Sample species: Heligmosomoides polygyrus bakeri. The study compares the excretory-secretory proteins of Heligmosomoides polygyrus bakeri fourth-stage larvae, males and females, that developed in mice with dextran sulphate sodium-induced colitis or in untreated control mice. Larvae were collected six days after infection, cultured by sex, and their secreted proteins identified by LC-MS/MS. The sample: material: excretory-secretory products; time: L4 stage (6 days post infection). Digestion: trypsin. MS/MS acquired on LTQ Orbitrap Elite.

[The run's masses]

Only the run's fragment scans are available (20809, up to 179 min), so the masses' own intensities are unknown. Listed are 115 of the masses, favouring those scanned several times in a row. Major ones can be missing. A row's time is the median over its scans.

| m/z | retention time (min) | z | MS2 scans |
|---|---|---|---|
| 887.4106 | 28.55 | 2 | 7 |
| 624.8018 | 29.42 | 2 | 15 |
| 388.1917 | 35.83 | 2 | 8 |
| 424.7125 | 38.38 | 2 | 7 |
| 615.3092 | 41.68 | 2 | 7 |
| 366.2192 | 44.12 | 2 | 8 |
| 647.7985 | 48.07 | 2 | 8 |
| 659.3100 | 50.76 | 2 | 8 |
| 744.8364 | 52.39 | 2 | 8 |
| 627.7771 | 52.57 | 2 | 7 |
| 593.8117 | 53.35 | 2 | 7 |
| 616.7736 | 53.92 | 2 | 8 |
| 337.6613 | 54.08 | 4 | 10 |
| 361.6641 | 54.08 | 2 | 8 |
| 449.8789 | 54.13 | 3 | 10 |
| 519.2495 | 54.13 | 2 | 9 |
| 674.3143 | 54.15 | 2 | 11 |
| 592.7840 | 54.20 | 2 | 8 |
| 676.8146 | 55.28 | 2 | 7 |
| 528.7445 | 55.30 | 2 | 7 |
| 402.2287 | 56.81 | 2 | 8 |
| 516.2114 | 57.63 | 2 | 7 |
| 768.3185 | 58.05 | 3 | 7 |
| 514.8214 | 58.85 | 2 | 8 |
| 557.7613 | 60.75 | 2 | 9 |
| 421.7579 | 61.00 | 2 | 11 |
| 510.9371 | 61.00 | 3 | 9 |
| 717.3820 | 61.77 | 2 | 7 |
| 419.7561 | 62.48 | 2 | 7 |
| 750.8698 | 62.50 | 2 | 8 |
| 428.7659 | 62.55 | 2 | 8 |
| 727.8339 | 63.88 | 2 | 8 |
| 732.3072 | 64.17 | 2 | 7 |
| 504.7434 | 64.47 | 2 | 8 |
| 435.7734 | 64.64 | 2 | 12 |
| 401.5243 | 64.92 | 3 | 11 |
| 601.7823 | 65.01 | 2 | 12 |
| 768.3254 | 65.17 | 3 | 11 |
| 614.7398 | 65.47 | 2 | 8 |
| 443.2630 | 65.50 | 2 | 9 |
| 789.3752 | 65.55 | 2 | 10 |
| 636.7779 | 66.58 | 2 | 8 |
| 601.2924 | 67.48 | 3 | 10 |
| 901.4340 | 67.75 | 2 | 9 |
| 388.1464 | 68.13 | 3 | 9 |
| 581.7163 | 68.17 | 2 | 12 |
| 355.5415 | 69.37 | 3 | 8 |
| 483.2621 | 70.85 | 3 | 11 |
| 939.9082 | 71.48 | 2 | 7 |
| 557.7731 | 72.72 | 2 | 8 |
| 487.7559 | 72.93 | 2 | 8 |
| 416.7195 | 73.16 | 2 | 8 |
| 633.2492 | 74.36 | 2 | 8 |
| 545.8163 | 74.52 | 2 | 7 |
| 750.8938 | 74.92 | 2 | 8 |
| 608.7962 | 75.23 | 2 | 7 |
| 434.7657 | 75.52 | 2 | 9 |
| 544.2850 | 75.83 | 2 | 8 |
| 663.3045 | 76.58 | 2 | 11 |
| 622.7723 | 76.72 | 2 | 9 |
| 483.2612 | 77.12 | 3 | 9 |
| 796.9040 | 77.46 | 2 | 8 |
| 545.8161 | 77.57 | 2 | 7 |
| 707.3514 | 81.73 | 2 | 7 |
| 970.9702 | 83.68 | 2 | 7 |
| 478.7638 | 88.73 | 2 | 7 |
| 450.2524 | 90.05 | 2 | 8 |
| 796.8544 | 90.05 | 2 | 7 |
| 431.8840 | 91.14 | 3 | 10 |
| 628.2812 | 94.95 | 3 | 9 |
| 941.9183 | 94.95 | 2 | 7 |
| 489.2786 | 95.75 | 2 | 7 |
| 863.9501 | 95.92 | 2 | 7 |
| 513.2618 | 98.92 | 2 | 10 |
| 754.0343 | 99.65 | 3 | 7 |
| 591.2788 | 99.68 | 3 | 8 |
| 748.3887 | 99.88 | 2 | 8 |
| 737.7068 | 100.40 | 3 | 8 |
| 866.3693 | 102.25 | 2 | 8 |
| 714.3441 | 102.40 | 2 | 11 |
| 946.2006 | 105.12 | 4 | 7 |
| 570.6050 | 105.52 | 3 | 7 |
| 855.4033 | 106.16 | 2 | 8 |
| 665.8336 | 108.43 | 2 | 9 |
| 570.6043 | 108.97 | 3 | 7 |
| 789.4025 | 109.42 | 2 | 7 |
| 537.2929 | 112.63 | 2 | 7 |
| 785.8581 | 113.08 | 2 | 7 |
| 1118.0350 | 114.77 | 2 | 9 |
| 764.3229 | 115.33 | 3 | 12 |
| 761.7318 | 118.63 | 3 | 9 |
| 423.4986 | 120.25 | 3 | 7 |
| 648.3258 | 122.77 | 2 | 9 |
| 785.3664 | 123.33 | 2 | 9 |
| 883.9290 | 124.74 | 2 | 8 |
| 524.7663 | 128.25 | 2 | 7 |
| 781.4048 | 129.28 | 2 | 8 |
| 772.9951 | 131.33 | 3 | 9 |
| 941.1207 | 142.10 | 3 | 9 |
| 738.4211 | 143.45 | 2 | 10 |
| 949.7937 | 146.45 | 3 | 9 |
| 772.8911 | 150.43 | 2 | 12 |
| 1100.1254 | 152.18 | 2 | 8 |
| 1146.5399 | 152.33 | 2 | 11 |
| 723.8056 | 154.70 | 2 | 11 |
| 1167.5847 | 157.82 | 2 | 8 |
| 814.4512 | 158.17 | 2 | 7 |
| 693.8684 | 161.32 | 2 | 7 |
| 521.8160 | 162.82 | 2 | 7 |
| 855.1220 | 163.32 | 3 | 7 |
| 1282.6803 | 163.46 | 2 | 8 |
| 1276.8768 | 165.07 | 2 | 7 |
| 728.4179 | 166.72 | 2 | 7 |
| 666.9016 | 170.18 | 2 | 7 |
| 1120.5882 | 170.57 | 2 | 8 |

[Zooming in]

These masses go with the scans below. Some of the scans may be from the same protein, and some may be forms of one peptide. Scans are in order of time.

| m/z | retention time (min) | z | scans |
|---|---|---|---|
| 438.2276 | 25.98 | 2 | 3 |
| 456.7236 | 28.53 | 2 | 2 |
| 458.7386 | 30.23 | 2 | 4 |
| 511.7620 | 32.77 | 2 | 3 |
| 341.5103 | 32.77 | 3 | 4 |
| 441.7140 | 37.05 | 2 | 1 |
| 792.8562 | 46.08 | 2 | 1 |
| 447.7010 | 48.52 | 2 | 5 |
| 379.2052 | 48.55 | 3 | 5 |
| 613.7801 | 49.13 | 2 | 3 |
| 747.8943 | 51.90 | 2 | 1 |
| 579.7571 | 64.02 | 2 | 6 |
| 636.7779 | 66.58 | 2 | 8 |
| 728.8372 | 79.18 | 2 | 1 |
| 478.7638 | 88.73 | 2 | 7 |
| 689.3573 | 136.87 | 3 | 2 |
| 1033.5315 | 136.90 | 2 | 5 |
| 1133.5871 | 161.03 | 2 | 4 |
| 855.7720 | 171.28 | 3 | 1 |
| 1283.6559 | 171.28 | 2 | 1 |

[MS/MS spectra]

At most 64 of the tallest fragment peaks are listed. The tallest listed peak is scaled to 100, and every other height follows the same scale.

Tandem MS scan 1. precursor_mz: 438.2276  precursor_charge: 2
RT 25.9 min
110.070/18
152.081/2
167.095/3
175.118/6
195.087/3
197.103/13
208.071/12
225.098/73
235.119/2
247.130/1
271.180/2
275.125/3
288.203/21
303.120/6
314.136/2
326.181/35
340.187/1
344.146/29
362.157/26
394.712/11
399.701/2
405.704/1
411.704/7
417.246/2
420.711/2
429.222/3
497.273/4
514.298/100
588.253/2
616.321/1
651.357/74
Fragment matches: 175.118 is y1 | 288.203 is y2 | 417.246 is y3 | 514.298 is y4 | 651.357 is y5 | 326.181 is y5(2+) | 394.712 is y6(2+) | 225.098 is b2 | 362.157 is b3 | 588.253 is b5 | 497.273 is y4-NH3 | 344.146 is b3-H2O | 197.103 is a2 | 429.222 is precursor-H2O(2+) | 235.119 is HP internal | 247.130 is HH-CO internal | 275.125 is HH internal | 340.187 is PEL internal | 110.070 is imm(H)
Suggested sequence: SHHPELR (confidence 99%)

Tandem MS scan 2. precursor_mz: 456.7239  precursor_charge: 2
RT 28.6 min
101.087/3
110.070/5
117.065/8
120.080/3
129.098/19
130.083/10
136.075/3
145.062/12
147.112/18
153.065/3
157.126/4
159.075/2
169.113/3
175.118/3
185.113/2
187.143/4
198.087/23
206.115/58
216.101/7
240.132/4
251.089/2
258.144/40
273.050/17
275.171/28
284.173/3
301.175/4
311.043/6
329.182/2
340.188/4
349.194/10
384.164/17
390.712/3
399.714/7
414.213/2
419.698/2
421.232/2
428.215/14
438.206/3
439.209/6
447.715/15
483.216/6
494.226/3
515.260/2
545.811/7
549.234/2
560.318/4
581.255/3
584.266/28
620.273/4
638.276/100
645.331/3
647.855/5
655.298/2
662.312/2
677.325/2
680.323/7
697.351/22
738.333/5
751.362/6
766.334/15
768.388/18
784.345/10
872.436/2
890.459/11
Fragment matches: 147.112 is y1 | 275.171 is y2 | 483.216 is y4 | 584.266 is y5 | 697.351 is y6 | 768.388 is y7 | 428.215 is y8(2+) | 145.062 is b2 | 216.101 is b3 | 329.182 is b4 | 638.276 is b7 | 766.334 is b8 | 258.144 is y2-NH3 | 680.323 is y6-NH3 | 751.362 is y7-NH3 | 419.698 is y8-NH3(2+) | 198.087 is b3-H2O | 620.273 is b7-H2O | 117.065 is a2 | 447.715 is precursor-H2O(2+) | 159.075 is SA internal
Suggested sequence: GSALTADQK with a sodium ion in place of a proton (+21.982 Da); the site is not settled (confidence 90%)

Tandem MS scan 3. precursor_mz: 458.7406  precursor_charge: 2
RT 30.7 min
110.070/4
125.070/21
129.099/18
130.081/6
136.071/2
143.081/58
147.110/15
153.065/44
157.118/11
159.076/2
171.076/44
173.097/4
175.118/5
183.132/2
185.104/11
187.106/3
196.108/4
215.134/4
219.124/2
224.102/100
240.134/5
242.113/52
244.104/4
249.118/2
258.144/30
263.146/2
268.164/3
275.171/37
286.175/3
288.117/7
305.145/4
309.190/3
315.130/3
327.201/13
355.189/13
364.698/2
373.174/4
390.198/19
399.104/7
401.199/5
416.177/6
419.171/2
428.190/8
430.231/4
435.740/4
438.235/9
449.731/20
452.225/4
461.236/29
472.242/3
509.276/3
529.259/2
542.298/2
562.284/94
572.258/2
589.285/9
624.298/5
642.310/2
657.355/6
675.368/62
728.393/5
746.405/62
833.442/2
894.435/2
Fragment matches: 275.171 is y2 | 390.198 is y3 | 461.236 is y4 | 562.284 is y5 | 675.368 is y6 | 746.405 is y7 | 833.442 is y8 | 171.076 is b2 | 242.113 is b3 | 642.310 is b7 | 258.144 is y2-NH3 | 373.174 is y3-NH3 | 657.355 is y6-H2O | 728.393 is y7-H2O | 364.698 is y7-H2O(2+) | 153.065 is b2-H2O | 224.102 is b3-H2O | 438.235 is b5-H2O | 509.276 is b6-H2O | 624.298 is b7-H2O | 143.081 is a2 | 449.731 is precursor-H2O(2+) | 159.076 is SA internal | 268.164 is ALT-H2O internal | 286.175 is ALT internal | 288.117 is TAD internal | 315.130 is ADQ internal | 416.177 is TADQ internal
Suggested sequence: [+26.0157]-GSALTADQK (confidence 85%); else other (confidence 15%)

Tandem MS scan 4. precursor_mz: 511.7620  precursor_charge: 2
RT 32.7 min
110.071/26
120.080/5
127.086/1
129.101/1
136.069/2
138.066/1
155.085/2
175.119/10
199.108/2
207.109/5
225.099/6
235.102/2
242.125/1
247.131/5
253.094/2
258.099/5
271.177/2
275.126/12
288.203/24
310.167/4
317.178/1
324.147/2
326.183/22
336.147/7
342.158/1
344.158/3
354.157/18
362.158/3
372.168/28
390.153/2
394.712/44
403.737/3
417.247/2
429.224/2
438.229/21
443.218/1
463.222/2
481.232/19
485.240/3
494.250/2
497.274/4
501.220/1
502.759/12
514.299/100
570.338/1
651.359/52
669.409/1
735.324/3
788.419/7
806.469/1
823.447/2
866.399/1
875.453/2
Against scan 1, this peptide measures about 147.07 Da heavier. Shared peaks include scan 1's y1, y2, y3, y4, y5, y5(2+) and y6(2+). Shifted by that mass: scan 1's b2 to 372.168 (b3 here), b5 to 735.324 (b6 here).
Fragment matches: 175.119 is y1 | 288.203 is y2 | 417.247 is y3 | 514.299 is y4 | 651.359 is y5 | 326.183 is y5(2+) | 788.419 is y6 | 394.712 is y6(2+) | 875.453 is y7 | 438.229 is y7(2+) | 372.168 is b3 | 735.324 is b6 | 271.177 is y2-NH3 | 497.274 is y4-NH3 | 317.178 is y5-H2O(2+) | 429.224 is y7-H2O(2+) | 354.157 is b3-H2O | 502.759 is precursor-H2O(2+) | 225.099 is SH internal | 247.131 is HH-CO internal | 275.126 is HH internal | 362.158 is SHH internal | 501.220 is HHPE internal | 110.071 is imm(H) | 120.080 is imm(F)
Suggested sequence: FSHHPELR (confidence 99%)

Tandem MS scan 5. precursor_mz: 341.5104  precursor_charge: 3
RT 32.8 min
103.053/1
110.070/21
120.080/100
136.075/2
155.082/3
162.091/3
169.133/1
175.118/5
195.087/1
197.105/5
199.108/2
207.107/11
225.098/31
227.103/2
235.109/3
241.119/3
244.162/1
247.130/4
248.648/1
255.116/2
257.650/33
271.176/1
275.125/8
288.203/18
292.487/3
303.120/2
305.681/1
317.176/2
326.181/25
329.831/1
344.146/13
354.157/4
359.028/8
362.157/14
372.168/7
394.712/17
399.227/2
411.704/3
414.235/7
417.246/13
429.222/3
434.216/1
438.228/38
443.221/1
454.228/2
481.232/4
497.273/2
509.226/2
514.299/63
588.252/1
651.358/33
The same neutral mass as scan 4, in a different charge state and at about the same time. Recurring here: scan 4's y1, y2, y3, y4, y5, y5(2+), y6(2+) and y7(2+).
Fragment matches: 175.118 is y1 | 288.203 is y2 | 417.246 is y3 | 514.299 is y4 | 257.650 is y4(2+) | 651.358 is y5 | 326.181 is y5(2+) | 394.712 is y6(2+) | 438.228 is y7(2+) | 292.487 is y7(3+) | 235.109 is b2 | 372.168 is b3 | 509.226 is b4 | 255.116 is b4(2+) | 271.176 is y2-NH3 | 497.273 is y4-NH3 | 248.648 is y4-H2O(2+) | 317.176 is y5-H2O(2+) | 429.222 is y7-H2O(2+) | 354.157 is b3-H2O | 481.232 is a4 | 197.105 is SH-CO internal | 199.108 is PE-CO internal | 225.098 is SH internal | 227.103 is PE internal | 247.130 is HH-CO internal | 275.125 is HH internal | 344.146 is SHH-H2O internal | 362.157 is SHH internal | 110.070 is imm(H) | 120.080 is imm(F)
Suggested sequence: FSHHPELR (confidence 99%)

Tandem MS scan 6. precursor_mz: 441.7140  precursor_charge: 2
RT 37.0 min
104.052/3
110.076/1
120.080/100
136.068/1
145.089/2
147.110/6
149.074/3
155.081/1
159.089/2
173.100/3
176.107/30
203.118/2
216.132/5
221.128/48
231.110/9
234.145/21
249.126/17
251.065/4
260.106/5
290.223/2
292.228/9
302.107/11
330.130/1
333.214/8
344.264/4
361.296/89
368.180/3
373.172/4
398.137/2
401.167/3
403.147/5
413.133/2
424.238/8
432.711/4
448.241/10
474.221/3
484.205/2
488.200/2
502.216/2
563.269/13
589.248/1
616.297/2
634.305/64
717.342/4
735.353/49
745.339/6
Fragment matches: 234.145 is y2 | 333.214 is y3 | 448.241 is y4 | 563.269 is y5 | 634.305 is y6 | 735.353 is y7 | 368.180 is y7(2+) | 249.126 is b2 | 216.132 is y2-H2O | 616.297 is y6-H2O | 717.342 is y7-H2O | 231.110 is b2-H2O | 221.128 is a2 | 432.711 is precursor-H2O(2+) | 330.130 is DDV internal | 401.167 is ADDV internal | 403.147 is TADD internal | 120.080 is imm(F)
Suggested sequence: FTADDVSK (confidence 99%)

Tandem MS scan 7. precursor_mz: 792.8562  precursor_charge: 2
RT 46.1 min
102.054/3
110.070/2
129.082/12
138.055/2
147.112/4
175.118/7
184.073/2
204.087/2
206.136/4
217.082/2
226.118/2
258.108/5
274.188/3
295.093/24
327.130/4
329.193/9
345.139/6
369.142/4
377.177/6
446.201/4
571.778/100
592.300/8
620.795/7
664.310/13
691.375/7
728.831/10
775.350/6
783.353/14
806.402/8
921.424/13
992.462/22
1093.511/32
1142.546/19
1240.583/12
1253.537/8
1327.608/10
Fragment matches: 175.118 is y1 | 377.177 is y3 | 592.300 is y5 | 691.375 is y6 | 806.402 is y7 | 921.424 is y8 | 992.462 is y9 | 1093.511 is y10 | 1240.583 is y11 | 620.795 is y11(2+) | 1327.608 is y12 | 664.310 is y12(2+) | 728.831 is y13(2+) | 258.108 is b3 | 345.139 is b4 | 327.130 is b4-H2O | 217.082 is ES internal | 102.054 is imm(E)
Suggested sequence: GAESFTADDVSKSDR (confidence 90%)

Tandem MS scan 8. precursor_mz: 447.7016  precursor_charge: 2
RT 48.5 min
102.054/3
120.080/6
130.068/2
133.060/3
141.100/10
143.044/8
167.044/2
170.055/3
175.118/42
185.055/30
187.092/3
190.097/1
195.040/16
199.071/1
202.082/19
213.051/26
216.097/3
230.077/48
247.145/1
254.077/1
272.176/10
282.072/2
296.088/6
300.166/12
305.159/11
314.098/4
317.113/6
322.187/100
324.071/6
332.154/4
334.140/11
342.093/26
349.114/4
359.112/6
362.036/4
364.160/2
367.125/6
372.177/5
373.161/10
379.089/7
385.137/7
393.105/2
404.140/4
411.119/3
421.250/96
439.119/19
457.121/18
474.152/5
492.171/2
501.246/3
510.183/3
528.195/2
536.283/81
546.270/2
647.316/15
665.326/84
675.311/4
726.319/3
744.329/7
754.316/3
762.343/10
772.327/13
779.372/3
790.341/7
Fragment matches: 175.118 is y1 | 322.187 is y2 | 421.250 is y3 | 536.283 is y4 | 665.326 is y5 | 779.372 is y6 | 230.077 is b2 | 474.152 is b4 | 305.159 is y2-NH3 | 647.316 is y5-H2O | 762.343 is y6-NH3 | 213.051 is b2-NH3 | 342.093 is b3-NH3 | 457.121 is b4-NH3 | 202.082 is a2 | 247.145 is VF internal | 102.054 is imm(E) | 120.080 is imm(F)
Suggested sequence: DNEDVFR (confidence 99%)

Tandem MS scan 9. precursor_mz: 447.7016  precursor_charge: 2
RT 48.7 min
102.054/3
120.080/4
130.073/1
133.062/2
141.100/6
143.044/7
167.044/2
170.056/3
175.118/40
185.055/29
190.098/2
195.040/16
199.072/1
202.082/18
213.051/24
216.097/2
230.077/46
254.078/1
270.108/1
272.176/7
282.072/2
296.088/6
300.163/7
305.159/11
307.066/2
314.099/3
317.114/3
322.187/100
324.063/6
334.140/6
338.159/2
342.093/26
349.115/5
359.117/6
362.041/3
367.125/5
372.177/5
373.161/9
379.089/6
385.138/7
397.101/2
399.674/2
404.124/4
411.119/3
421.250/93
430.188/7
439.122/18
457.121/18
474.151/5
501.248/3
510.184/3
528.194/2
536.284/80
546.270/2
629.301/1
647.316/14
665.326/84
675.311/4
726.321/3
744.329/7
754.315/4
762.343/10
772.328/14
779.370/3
The same precursor as scan 8 and at about the same time. Shared peaks include that scan's b2, b4, y1, y2, y3, y4, y5 and y6.
Fragment matches: 175.118 is y1 | 322.187 is y2 | 421.250 is y3 | 536.284 is y4 | 665.326 is y5 | 779.370 is y6 | 230.077 is b2 | 359.117 is b3 | 474.151 is b4 | 305.159 is y2-NH3 | 647.316 is y5-H2O | 762.343 is y6-NH3 | 213.051 is b2-NH3 | 342.093 is b3-NH3 | 457.121 is b4-NH3 | 202.082 is a2 | 102.054 is imm(E) | 120.080 is imm(F)
Suggested sequence: DNEDVFR (confidence 99%)

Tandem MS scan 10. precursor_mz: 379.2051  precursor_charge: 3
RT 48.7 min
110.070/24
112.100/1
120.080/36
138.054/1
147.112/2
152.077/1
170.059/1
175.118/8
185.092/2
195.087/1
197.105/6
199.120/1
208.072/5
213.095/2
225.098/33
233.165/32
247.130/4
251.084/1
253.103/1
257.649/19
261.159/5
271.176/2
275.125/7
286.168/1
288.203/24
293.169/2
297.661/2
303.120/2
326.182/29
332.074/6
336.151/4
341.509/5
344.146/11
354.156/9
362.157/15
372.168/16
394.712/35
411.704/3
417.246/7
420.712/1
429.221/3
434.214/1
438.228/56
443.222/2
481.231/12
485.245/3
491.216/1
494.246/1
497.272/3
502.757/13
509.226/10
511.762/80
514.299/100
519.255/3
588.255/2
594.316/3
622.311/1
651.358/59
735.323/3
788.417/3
Relative to scan 4, the neutral mass is about 113.08 Da heavier. The peaks in common include scan 4's y2, y3, y4, y5, y5(2+), y6, y6(2+) and y7(2+).
Fragment matches: 175.118 is y1 | 288.203 is y2 | 417.246 is y3 | 514.299 is y4 | 257.649 is y4(2+) | 651.358 is y5 | 326.182 is y5(2+) | 788.417 is y6 | 394.712 is y6(2+) | 438.228 is y7(2+) | 511.762 is y8(2+) | 341.509 is y8(3+) | 261.159 is b2 | 622.311 is b5 | 271.176 is y2-NH3 | 497.272 is y4-NH3 | 429.221 is y7-H2O(2+) | 502.757 is y8-H2O(2+) | 233.165 is a2 | 594.316 is a5 | 197.105 is SH-CO internal | 225.098 is SH internal | 247.130 is HH-CO internal | 275.125 is HH internal | 344.146 is SHH-H2O internal | 354.156 is FSH-H2O internal | 362.157 is SHH internal | 372.168 is FSH internal | 509.226 is FSHH internal | 110.070 is imm(H) | 120.080 is imm(F)
Suggested sequence: LFSHHPELR (confidence 99%)

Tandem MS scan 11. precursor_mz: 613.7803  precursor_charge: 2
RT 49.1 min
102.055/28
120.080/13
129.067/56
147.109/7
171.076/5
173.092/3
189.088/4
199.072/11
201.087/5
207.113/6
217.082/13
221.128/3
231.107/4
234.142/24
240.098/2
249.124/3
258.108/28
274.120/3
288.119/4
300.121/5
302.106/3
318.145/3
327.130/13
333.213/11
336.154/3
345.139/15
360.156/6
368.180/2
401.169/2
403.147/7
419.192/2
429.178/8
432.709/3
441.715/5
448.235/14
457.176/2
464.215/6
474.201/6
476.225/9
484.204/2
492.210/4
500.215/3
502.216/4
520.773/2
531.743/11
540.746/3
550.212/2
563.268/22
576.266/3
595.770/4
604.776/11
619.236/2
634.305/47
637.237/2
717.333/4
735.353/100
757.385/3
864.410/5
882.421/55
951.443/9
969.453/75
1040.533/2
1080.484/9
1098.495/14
Against scan 6, the neutral mass is about 344.13 Da heavier. The peaks in common include that scan's y2, y3, y5, y6, y7 and y7(2+).
Fragment matches: 234.142 is y2 | 333.213 is y3 | 563.268 is y5 | 634.305 is y6 | 735.353 is y7 | 368.180 is y7(2+) | 882.421 is y8 | 441.715 is y8(2+) | 969.453 is y9 | 1098.495 is y10 | 129.067 is b2 | 258.108 is b3 | 345.139 is b4 | 492.210 is b5 | 864.410 is y8-H2O | 432.709 is y8-H2O(2+) | 951.443 is y9-H2O | 476.225 is y9-H2O(2+) | 1080.484 is y10-H2O | 540.746 is y10-H2O(2+) | 576.266 is y11-H2O(2+) | 240.098 is b3-H2O | 327.130 is b4-H2O | 474.201 is b5-H2O | 464.215 is a5 | 604.776 is precursor-H2O(2+) | 173.092 is TA internal | 189.088 is ES-CO internal | 199.072 is ES-H2O internal | 201.087 is AE internal | 217.082 is ES internal | 221.128 is FT-CO internal | 249.124 is FT internal | 288.119 is AES internal | 318.145 is SFT-H2O internal | 336.154 is SFT internal | 401.169 is ADDV internal | 403.147 is TADD internal | 102.055 is imm(E) | 120.080 is imm(F)
Suggested sequence: GAESFTADDVSK (confidence 99%)

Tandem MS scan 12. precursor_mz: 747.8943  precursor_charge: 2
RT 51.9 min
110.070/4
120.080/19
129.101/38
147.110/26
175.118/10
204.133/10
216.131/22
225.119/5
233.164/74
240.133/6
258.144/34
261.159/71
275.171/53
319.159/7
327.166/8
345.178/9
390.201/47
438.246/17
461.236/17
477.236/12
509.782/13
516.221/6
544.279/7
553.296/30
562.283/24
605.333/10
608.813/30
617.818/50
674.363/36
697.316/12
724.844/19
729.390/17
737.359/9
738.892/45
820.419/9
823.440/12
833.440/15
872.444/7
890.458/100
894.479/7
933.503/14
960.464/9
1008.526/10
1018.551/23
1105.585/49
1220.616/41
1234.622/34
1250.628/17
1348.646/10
Against scan 3, this peptide measures about 578.31 Da heavier. Shared peaks include scan 3's y2, y4, y5 and y8. Shifted by that mass: that scan's b3 to 820.419 (b8 here), b7 to 1220.616 (b12 here).
Fragment matches: 147.110 is y1 | 275.171 is y2 | 461.236 is y4 | 562.283 is y5 | 833.440 is y8 | 890.458 is y9 | 1018.551 is y10 | 509.782 is y10(2+) | 1234.622 is y12 | 617.818 is y12(2+) | 674.363 is y13(2+) | 261.159 is b2 | 390.201 is b3 | 477.236 is b4 | 605.333 is b5 | 820.419 is b8 | 933.503 is b9 | 1105.585 is b11 | 553.296 is b11(2+) | 1220.616 is b12 | 129.101 is y1-H2O | 258.144 is y2-NH3 | 544.279 is y5-H2O | 872.444 is y9-H2O | 608.813 is y12-H2O(2+) | 233.164 is a2 | 738.892 is precursor-H2O(2+) | 327.166 is ESK-H2O internal | 345.178 is ESK internal | 120.080 is imm(F)
Suggested sequence: FLESKGSALTADQK (confidence 99%)

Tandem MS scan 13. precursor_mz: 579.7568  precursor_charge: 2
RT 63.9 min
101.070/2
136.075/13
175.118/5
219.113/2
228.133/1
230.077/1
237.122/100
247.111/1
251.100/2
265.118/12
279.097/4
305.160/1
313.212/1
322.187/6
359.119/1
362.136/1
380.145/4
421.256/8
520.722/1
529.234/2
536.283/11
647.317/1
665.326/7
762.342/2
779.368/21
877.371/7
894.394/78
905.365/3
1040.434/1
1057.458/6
Compared with scan 8, the neutral mass is about 264.11 Da heavier. Recurring here: that scan's y1, y2, y3, y4, y5 and y6.
Fragment matches: 175.118 is y1 | 322.187 is y2 | 421.256 is y3 | 536.283 is y4 | 665.326 is y5 | 779.368 is y6 | 894.394 is y7 | 1057.458 is y8 | 529.234 is y8(2+) | 265.118 is b2 | 380.145 is b3 | 305.160 is y2-NH3 | 647.317 is y5-H2O | 762.342 is y6-NH3 | 877.371 is y7-NH3 | 1040.434 is y8-NH3 | 520.722 is y8-NH3(2+) | 362.136 is b3-H2O | 237.122 is a2 | 230.077 is DN internal | 279.097 is YD internal | 359.119 is DNE internal | 136.075 is imm(Y)
Suggested sequence: TYDNEDVFR (confidence 99%)

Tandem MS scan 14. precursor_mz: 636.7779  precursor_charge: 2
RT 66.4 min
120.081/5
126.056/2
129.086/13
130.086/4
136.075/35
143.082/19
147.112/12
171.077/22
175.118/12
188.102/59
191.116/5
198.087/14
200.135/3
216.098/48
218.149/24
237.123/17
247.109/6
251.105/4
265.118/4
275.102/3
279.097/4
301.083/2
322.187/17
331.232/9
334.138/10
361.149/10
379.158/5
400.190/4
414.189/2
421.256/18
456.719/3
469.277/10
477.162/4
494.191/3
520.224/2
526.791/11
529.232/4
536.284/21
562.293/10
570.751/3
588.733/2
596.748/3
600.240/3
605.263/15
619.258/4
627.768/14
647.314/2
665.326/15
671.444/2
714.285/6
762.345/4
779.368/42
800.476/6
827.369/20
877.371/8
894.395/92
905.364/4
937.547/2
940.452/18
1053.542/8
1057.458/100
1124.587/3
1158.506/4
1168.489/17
Compared with scan 13, the neutral mass is about 114.04 Da heavier. Shared peaks include scan 13's y2, y3, y4, y5, y6, y7, y8 and y8(2+). Shifted by that mass: that scan's b2 to 379.158 (b3 here), b3 to 494.191 (b4 here).
Fragment matches: 175.118 is y1 | 322.187 is y2 | 421.256 is y3 | 536.284 is y4 | 665.326 is y5 | 779.368 is y6 | 894.395 is y7 | 1057.458 is y8 | 529.232 is y8(2+) | 1158.506 is y9 | 216.098 is b2 | 379.158 is b3 | 494.191 is b4 | 647.314 is y5-H2O | 762.345 is y6-NH3 | 877.371 is y7-NH3 | 520.224 is y8-H2O(2+) | 570.751 is y9-H2O(2+) | 198.087 is b2-H2O | 361.149 is b3-H2O | 477.162 is b4-NH3 | 188.102 is a2 | 627.768 is precursor-H2O(2+) | 237.123 is TY-CO internal | 247.109 is TY-H2O internal | 251.105 is YD-CO internal | 265.118 is TY internal | 279.097 is YD internal | 120.081 is imm(F) | 136.075 is imm(Y)
Suggested sequence: NTYDNEDVFR (confidence 99%)

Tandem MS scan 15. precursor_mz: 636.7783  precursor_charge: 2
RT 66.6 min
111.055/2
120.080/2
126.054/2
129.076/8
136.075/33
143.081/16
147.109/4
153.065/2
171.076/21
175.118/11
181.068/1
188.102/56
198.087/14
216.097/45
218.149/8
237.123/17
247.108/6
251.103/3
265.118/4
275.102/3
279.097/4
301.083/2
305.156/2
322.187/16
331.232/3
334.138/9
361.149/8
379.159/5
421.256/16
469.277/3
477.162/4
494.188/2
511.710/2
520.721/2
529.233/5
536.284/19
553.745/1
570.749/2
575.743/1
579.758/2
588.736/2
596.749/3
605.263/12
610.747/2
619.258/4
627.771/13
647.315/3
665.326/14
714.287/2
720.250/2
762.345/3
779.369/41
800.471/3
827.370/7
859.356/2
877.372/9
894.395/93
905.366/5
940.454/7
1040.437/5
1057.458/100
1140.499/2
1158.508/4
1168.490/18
Same precursor as scan 14 and at about the same time. Shared peaks include scan 14's y3, y4, y5, y6, y7, y8, y8(2+) and y9.
Fragment matches: 175.118 is y1 | 322.187 is y2 | 421.256 is y3 | 536.284 is y4 | 665.326 is y5 | 779.369 is y6 | 894.395 is y7 | 1057.458 is y8 | 529.233 is y8(2+) | 1158.508 is y9 | 579.758 is y9(2+) | 216.097 is b2 | 379.159 is b3 | 494.188 is b4 | 647.315 is y5-H2O | 762.345 is y6-NH3 | 877.372 is y7-NH3 | 1040.437 is y8-NH3 | 520.721 is y8-NH3(2+) | 1140.499 is y9-H2O | 570.749 is y9-H2O(2+) | 198.087 is b2-H2O | 361.149 is b3-H2O | 477.162 is b4-NH3 | 720.250 is b6-NH3 | 188.102 is a2 | 627.771 is precursor-H2O(2+) | 237.123 is TY-CO internal | 247.108 is TY-H2O internal | 251.103 is YD-CO internal | 265.118 is TY internal | 279.097 is YD internal | 120.080 is imm(F) | 136.075 is imm(Y)
Suggested sequence: NTYDNEDVFR (confidence 99%)

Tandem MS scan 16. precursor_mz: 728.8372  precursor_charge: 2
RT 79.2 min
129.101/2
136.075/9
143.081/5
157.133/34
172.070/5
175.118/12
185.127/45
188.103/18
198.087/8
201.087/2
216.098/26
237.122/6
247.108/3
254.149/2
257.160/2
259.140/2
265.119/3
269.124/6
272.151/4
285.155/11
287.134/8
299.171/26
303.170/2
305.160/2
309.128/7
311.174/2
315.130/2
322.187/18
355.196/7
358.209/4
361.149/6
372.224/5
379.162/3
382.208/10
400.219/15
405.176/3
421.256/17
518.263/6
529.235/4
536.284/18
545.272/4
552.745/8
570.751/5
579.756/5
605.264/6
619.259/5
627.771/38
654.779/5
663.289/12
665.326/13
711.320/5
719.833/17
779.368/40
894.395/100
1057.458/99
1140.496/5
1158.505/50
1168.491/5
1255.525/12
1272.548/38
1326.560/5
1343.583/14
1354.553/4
Against scan 15, the neutral mass is about 184.12 Da heavier. Recurring here: that scan's y4, y5, y6, y7, y8, y8(2+), y9 and y9(2+). Shifted by that mass: scan 15's b2 to 400.219 (b4 here).
Fragment matches: 175.118 is y1 | 322.187 is y2 | 421.256 is y3 | 536.284 is y4 | 665.326 is y5 | 779.368 is y6 | 894.395 is y7 | 1057.458 is y8 | 529.235 is y8(2+) | 1158.505 is y9 | 579.756 is y9(2+) | 1272.548 is y10 | 1343.583 is y11 | 185.127 is b2 | 299.171 is b3 | 400.219 is b4 | 305.160 is y2-NH3 | 1140.496 is y9-H2O | 570.751 is y9-H2O(2+) | 1255.525 is y10-NH3 | 627.771 is y10-H2O(2+) | 1326.560 is y11-NH3 | 663.289 is y11-H2O(2+) | 382.208 is b4-H2O | 545.272 is b5-H2O | 157.133 is a2 | 372.224 is a4 | 719.833 is precursor-H2O(2+) | 188.103 is NT-CO internal | 198.087 is NT-H2O internal | 216.098 is NT internal | 237.122 is TY-CO internal | 247.108 is TY-H2O internal | 265.119 is TY internal | 269.124 is ANT-H2O internal | 287.134 is ANT internal | 361.149 is NTY-H2O internal | 379.162 is NTY internal | 136.075 is imm(Y)
Suggested sequence: LANTYDNEDVFR (confidence 99%)

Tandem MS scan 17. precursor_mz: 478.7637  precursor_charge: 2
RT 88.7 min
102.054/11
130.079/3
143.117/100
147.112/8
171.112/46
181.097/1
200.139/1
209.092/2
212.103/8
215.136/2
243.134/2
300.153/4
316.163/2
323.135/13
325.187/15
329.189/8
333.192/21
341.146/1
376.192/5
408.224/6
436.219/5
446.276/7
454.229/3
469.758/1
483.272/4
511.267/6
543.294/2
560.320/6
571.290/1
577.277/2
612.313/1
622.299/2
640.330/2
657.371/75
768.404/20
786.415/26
Fragment matches: 147.112 is y1 | 333.192 is y2 | 446.276 is y3 | 560.320 is y4 | 657.371 is y5 | 329.189 is y5(2+) | 786.415 is y6 | 171.112 is b2 | 300.153 is b3 | 316.163 is y2-NH3 | 543.294 is y4-NH3 | 768.404 is y6-H2O | 143.117 is a2 | 469.758 is precursor-H2O(2+) | 212.103 is PN internal | 243.134 is LE internal | 323.135 is EPN-H2O internal | 325.187 is PNL internal | 341.146 is EPN internal | 454.229 is LEPN internal | 511.267 is PNLW internal | 102.054 is imm(E)
Suggested sequence: GLEPNLWK (confidence 99%)

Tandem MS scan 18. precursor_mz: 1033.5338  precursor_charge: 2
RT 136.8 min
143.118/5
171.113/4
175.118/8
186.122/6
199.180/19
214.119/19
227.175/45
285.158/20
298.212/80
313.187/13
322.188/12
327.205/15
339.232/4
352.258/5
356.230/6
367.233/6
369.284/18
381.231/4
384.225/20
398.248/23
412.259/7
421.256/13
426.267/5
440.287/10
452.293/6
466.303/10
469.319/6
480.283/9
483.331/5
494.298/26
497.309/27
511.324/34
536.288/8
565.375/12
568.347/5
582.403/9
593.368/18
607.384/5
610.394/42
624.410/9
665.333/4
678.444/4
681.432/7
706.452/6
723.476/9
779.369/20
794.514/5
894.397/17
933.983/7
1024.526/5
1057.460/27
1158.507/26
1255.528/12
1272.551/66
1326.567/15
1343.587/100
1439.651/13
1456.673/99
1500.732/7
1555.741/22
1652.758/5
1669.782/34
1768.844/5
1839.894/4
Compared with scan 16, this peptide measures about 609.39 Da heavier. Recurring here: that scan's y4, y5, y6, y7, y8, y9, y10 and y11. Moved by the same mass: scan 16's b2 to 794.514 (b8 here).
Fragment matches: 175.118 is y1 | 322.188 is y2 | 421.256 is y3 | 536.288 is y4 | 665.333 is y5 | 779.369 is y6 | 894.397 is y7 | 1057.460 is y8 | 1158.507 is y9 | 1272.551 is y10 | 1343.587 is y11 | 1456.673 is y12 | 1555.741 is y13 | 1669.782 is y14 | 1768.844 is y15 | 1839.894 is y16 | 227.175 is b2 | 298.212 is b3 | 511.324 is b5 | 610.394 is b6 | 723.476 is b7 | 794.514 is b8 | 1255.528 is y10-NH3 | 1326.567 is y11-NH3 | 1439.651 is y12-NH3 | 1652.758 is y14-NH3 | 494.298 is b5-NH3 | 593.368 is b6-NH3 | 706.452 is b7-NH3 | 199.180 is a2 | 483.331 is a5 | 1024.526 is precursor-H2O(2+) | 143.118 is AV-CO internal | 171.113 is AV internal | 186.122 is VN-CO internal | 214.119 is VN internal | 285.158 is AVN internal | 313.187 is VNV internal | 327.205 is NVL internal | 384.225 is AVNV internal
Suggested sequence: LLAVNVLANTYDNEDVFR (confidence 99%)

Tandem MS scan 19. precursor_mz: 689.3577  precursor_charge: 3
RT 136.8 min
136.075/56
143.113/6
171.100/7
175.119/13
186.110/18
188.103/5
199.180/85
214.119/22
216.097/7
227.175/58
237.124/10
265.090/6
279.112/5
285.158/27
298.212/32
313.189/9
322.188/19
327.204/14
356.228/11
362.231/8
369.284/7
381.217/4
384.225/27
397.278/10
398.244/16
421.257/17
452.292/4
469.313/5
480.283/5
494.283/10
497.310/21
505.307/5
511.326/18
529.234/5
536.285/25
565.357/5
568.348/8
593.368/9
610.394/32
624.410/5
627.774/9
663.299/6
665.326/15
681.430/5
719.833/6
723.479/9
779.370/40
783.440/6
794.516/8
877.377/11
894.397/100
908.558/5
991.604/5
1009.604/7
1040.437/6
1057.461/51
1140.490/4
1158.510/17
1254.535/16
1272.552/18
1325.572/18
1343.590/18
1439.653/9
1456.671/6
Same neutral mass as scan 18, at another charge and at about the same time. The peaks in common include that scan's y5, y6, y7, y8, y9, y10, y11 and y12.
Fragment matches: 175.119 is y1 | 322.188 is y2 | 421.257 is y3 | 536.285 is y4 | 665.326 is y5 | 779.370 is y6 | 894.397 is y7 | 1057.461 is y8 | 529.234 is y8(2+) | 1158.510 is y9 | 1272.552 is y10 | 1343.590 is y11 | 1456.671 is y12 | 227.175 is b2 | 298.212 is b3 | 397.278 is b4 | 511.326 is b5 | 610.394 is b6 | 723.479 is b7 | 794.516 is b8 | 908.558 is b9 | 1009.604 is b10 | 877.377 is y7-NH3 | 1040.437 is y8-NH3 | 1140.490 is y9-H2O | 1254.535 is y10-H2O | 627.774 is y10-H2O(2+) | 1325.572 is y11-H2O | 663.299 is y11-H2O(2+) | 1439.653 is y12-NH3 | 719.833 is y12-H2O(2+) | 593.368 is b6-NH3 | 991.604 is b10-H2O | 199.180 is a2 | 369.284 is a4 | 188.103 is NT-CO internal | 214.119 is VN internal | 216.097 is NT internal | 285.158 is AVN internal | 313.189 is VNV internal | 327.204 is NVL internal | 384.225 is AVNV internal | 398.244 is LAVN internal | 136.075 is imm(Y)
Suggested sequence: LLAVNVLANTYDNEDVFR (confidence 99%)

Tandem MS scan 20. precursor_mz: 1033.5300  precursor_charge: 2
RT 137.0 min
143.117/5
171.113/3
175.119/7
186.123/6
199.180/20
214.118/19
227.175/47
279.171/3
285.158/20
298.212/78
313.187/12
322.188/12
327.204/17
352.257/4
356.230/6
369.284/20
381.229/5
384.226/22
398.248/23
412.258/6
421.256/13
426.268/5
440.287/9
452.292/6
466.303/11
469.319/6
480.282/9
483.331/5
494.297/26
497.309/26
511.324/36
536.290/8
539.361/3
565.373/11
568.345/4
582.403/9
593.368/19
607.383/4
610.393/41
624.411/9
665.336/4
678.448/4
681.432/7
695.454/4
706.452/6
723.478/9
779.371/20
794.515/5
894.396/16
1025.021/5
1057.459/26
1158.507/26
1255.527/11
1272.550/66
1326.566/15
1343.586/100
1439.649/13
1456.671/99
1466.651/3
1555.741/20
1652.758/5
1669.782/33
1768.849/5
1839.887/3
Same neutral mass as scan 19, at another charge and at about the same time. Recurring here: that scan's y3, y6, y7, y8, y9, y10, y11 and y12.
Fragment matches: 175.119 is y1 | 322.188 is y2 | 421.256 is y3 | 779.371 is y6 | 894.396 is y7 | 1057.459 is y8 | 1158.507 is y9 | 1272.550 is y10 | 1343.586 is y11 | 1456.671 is y12 | 1555.741 is y13 | 1669.782 is y14 | 1768.849 is y15 | 1839.887 is y16 | 227.175 is b2 | 298.212 is b3 | 511.324 is b5 | 610.393 is b6 | 723.478 is b7 | 794.515 is b8 | 1255.527 is y10-NH3 | 1326.566 is y11-NH3 | 1439.649 is y12-NH3 | 1652.758 is y14-NH3 | 494.297 is b5-NH3 | 593.368 is b6-NH3 | 706.452 is b7-NH3 | 199.180 is a2 | 483.331 is a5 | 1025.021 is precursor-NH3(2+) | 143.117 is AV-CO internal | 171.113 is AV internal | 186.123 is VN-CO internal | 214.118 is VN internal | 285.158 is AVN internal | 313.187 is VNV internal | 327.204 is NVL internal | 384.226 is AVNV internal | 426.268 is VNVL internal
Suggested sequence: LLAVNVLANTYDNEDVFR (confidence 99%)

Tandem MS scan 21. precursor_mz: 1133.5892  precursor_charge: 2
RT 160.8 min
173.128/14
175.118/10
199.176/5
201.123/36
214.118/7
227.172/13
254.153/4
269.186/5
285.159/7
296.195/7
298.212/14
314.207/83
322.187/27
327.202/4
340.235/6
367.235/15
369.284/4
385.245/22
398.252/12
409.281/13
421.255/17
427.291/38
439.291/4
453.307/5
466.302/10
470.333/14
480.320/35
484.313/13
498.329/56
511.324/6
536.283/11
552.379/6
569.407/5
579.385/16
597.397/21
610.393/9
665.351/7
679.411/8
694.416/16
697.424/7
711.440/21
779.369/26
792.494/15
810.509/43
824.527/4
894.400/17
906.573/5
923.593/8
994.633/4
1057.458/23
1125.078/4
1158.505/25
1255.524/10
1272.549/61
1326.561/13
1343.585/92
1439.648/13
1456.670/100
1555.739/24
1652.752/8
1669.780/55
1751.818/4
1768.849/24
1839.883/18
Compared with scan 18, the neutral mass is about 200.11 Da heavier. The peaks in common include that scan's y9, y10, y11, y12, y13, y14, y15 and y16. Moved by the same mass: scan 18's b2 to 427.291 (b4 here), b3 to 498.329 (b5 here), b5 to 711.440 (b7 here), b6 to 810.509 (b8 here), b7 to 923.593 (b9 here).
Fragment matches: 175.118 is y1 | 322.187 is y2 | 421.255 is y3 | 536.283 is y4 | 779.369 is y6 | 894.400 is y7 | 1057.458 is y8 | 1158.505 is y9 | 1272.549 is y10 | 1343.585 is y11 | 1456.670 is y12 | 1555.739 is y13 | 1669.780 is y14 | 1768.849 is y15 | 1839.883 is y16 | 201.123 is b2 | 314.207 is b3 | 427.291 is b4 | 498.329 is b5 | 597.397 is b6 | 711.440 is b7 | 810.509 is b8 | 923.593 is b9 | 994.633 is b10 | 1255.524 is y10-NH3 | 1326.561 is y11-NH3 | 1439.648 is y12-NH3 | 1652.752 is y14-NH3 | 1751.818 is y15-NH3 | 296.195 is b3-H2O | 409.281 is b4-H2O | 480.320 is b5-H2O | 579.385 is b6-H2O | 694.416 is b7-NH3 | 792.494 is b8-H2O | 906.573 is b9-NH3 | 173.128 is a2 | 470.333 is a5 | 1125.078 is precursor-NH3(2+) | 214.118 is VN internal | 298.212 is LLA internal | 327.202 is NVL internal
Suggested sequence: SILLAVNVLANTYDNEDVFR (confidence 99%)

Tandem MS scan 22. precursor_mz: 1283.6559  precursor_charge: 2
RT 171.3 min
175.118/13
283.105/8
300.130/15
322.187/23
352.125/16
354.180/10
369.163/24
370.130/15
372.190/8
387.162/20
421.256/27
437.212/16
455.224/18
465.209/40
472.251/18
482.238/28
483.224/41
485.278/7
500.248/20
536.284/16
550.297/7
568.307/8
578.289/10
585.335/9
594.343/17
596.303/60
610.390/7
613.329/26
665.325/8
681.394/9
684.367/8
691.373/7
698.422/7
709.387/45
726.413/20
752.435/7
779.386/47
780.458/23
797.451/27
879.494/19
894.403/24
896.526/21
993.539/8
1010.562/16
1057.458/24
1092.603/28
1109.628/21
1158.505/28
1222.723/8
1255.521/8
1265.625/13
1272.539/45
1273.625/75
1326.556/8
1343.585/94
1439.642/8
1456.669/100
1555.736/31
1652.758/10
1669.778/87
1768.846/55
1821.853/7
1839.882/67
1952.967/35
Fragment matches: 175.118 is y1 | 322.187 is y2 | 421.256 is y3 | 536.284 is y4 | 665.325 is y5 | 894.403 is y7 | 1057.458 is y8 | 1158.505 is y9 | 1272.539 is y10 | 1343.585 is y11 | 1456.669 is y12 | 1555.736 is y13 | 1669.778 is y14 | 1768.846 is y15 | 1839.882 is y16 | 1952.967 is y17 | 300.130 is b3 | 387.162 is b4 | 500.248 is b5 | 613.329 is b6 | 726.413 is b7 | 797.451 is b8 | 896.526 is b9 | 1010.562 is b10 | 1109.628 is b11 | 1222.723 is b12 | 1255.521 is y10-NH3 | 1326.556 is y11-NH3 | 1439.642 is y12-NH3 | 1652.758 is y14-NH3 | 283.105 is b3-NH3 | 482.238 is b5-H2O | 483.224 is b5-NH3 | 596.303 is b6-NH3 | 709.387 is b7-NH3 | 879.494 is b9-NH3 | 993.539 is b10-NH3 | 1092.603 is b11-NH3 | 472.251 is a5 | 585.335 is a6 | 698.422 is a7 | 372.190 is GNSI internal
Suggested sequence: QGNSILLAVNVLANTYDNEDVFR picked at isotope +1 (confidence 99%)

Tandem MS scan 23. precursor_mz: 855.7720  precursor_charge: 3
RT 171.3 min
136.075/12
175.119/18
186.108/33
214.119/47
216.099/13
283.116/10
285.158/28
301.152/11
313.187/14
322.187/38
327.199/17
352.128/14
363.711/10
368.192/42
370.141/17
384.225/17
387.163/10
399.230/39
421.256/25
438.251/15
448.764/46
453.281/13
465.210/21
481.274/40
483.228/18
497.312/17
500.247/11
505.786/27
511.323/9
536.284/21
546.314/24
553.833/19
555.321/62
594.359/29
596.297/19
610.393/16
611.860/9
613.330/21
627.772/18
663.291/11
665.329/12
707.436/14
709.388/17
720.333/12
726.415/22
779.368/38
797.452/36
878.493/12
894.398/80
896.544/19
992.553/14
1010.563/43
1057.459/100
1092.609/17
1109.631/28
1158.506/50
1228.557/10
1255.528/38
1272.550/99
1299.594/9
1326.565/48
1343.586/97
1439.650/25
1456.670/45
Against scan 21, the neutral mass is about 299.13 Da heavier. Recurring here: scan 21's y4, y6, y7, y8, y9, y10, y11 and y12. Shifted by that mass: scan 21's b2 to 500.247 (b5 here), b3 to 613.330 (b6 here), b4 to 726.415 (b7 here), b5 to 797.452 (b8 here), b7 to 1010.563 (b10 here).
Fragment matches: 175.119 is y1 | 322.187 is y2 | 421.256 is y3 | 536.284 is y4 | 665.329 is y5 | 779.368 is y6 | 894.398 is y7 | 1057.459 is y8 | 1158.506 is y9 | 1272.550 is y10 | 1343.586 is y11 | 1456.670 is y12 | 387.163 is b4 | 500.247 is b5 | 613.330 is b6 | 726.415 is b7 | 797.452 is b8 | 1010.563 is b10 | 1109.631 is b11 | 1255.528 is y10-NH3 | 627.772 is y10-H2O(2+) | 1326.565 is y11-NH3 | 663.291 is y11-H2O(2+) | 1439.650 is y12-NH3 | 720.333 is y12-NH3(2+) | 709.388 is b7-NH3 | 992.553 is b10-H2O | 1092.609 is b11-NH3 | 214.119 is VN internal | 216.099 is NT internal | 285.158 is AVN internal | 313.187 is VNV internal | 384.225 is AVNV internal | 136.075 is imm(Y)
Suggested sequence: QGNSILLAVNVLANTYDNEDVFR (confidence 99%)

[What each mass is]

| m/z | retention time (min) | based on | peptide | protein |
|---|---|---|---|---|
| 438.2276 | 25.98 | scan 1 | SHHPELR | GLOBIN domain-containing protein (A0A183FC19) |
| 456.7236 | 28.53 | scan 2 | GSALTADQK + a sodium ion in place of a proton (+21.982 Da) (site open) | GLOBIN domain-containing protein (A0A183FC19) |
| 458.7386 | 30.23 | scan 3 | [+26.0157]-GSALTADQK | GLOBIN domain-containing protein (A0A183FC19) |
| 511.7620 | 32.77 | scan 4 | FSHHPELR | GLOBIN domain-containing protein (A0A183FC19) |
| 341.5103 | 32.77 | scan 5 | FSHHPELR | GLOBIN domain-containing protein (A0A183FC19) |
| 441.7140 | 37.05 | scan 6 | FTADDVSK | GLOBIN domain-containing protein (A0A183FC19) |
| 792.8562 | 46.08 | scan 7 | GAESFTADDVSKSDR | GLOBIN domain-containing protein (A0A183FC19) |
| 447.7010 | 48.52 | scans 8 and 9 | DNEDVFR | GLOBIN domain-containing protein (A0A183FC19) |
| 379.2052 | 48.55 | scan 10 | LFSHHPELR | GLOBIN domain-containing protein (A0A183FC19) |
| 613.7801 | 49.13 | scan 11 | GAESFTADDVSK | GLOBIN domain-containing protein (A0A183FC19) |
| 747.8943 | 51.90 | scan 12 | FLESKGSALTADQK | GLOBIN domain-containing protein (A0A183FC19) |
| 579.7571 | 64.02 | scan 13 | TYDNEDVFR | GLOBIN domain-containing protein (A0A183FC19) |
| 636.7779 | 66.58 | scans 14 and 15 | NTYDNEDVFR | GLOBIN domain-containing protein (A0A183FC19) |
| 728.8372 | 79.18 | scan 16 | LANTYDNEDVFR | GLOBIN domain-containing protein (A0A183FC19) |
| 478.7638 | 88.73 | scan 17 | GLEPNLWK | GLOBIN domain-containing protein (A0A183FC19) |
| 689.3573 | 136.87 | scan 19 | LLAVNVLANTYDNEDVFR | GLOBIN domain-containing protein (A0A183FC19) |
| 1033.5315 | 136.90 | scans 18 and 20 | LLAVNVLANTYDNEDVFR | GLOBIN domain-containing protein (A0A183FC19) |
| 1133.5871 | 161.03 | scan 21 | SILLAVNVLANTYDNEDVFR | GLOBIN domain-containing protein (A0A183FC19) |
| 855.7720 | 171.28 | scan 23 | QGNSILLAVNVLANTYDNEDVFR | GLOBIN domain-containing protein (A0A183FC19) |
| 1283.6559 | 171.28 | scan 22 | QGNSILLAVNVLANTYDNEDVFR picked at isotope +1 | GLOBIN domain-containing protein (A0A183FC19) |

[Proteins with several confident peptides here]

- Scans 1, 2, 3, 4, 5, 6, 7, 8, 9, 10, 11, 12, 13, 14, 15, 16, 17, 18, 19, 20, 21, 22 and 23: 16 peptides of GLOBIN domain-containing protein (HPBE_LOCUS3712, A0A183FC19). These scans cover residues 36-44, 49-63, 67-89, 103-110 and 119-132 of its 158 residues.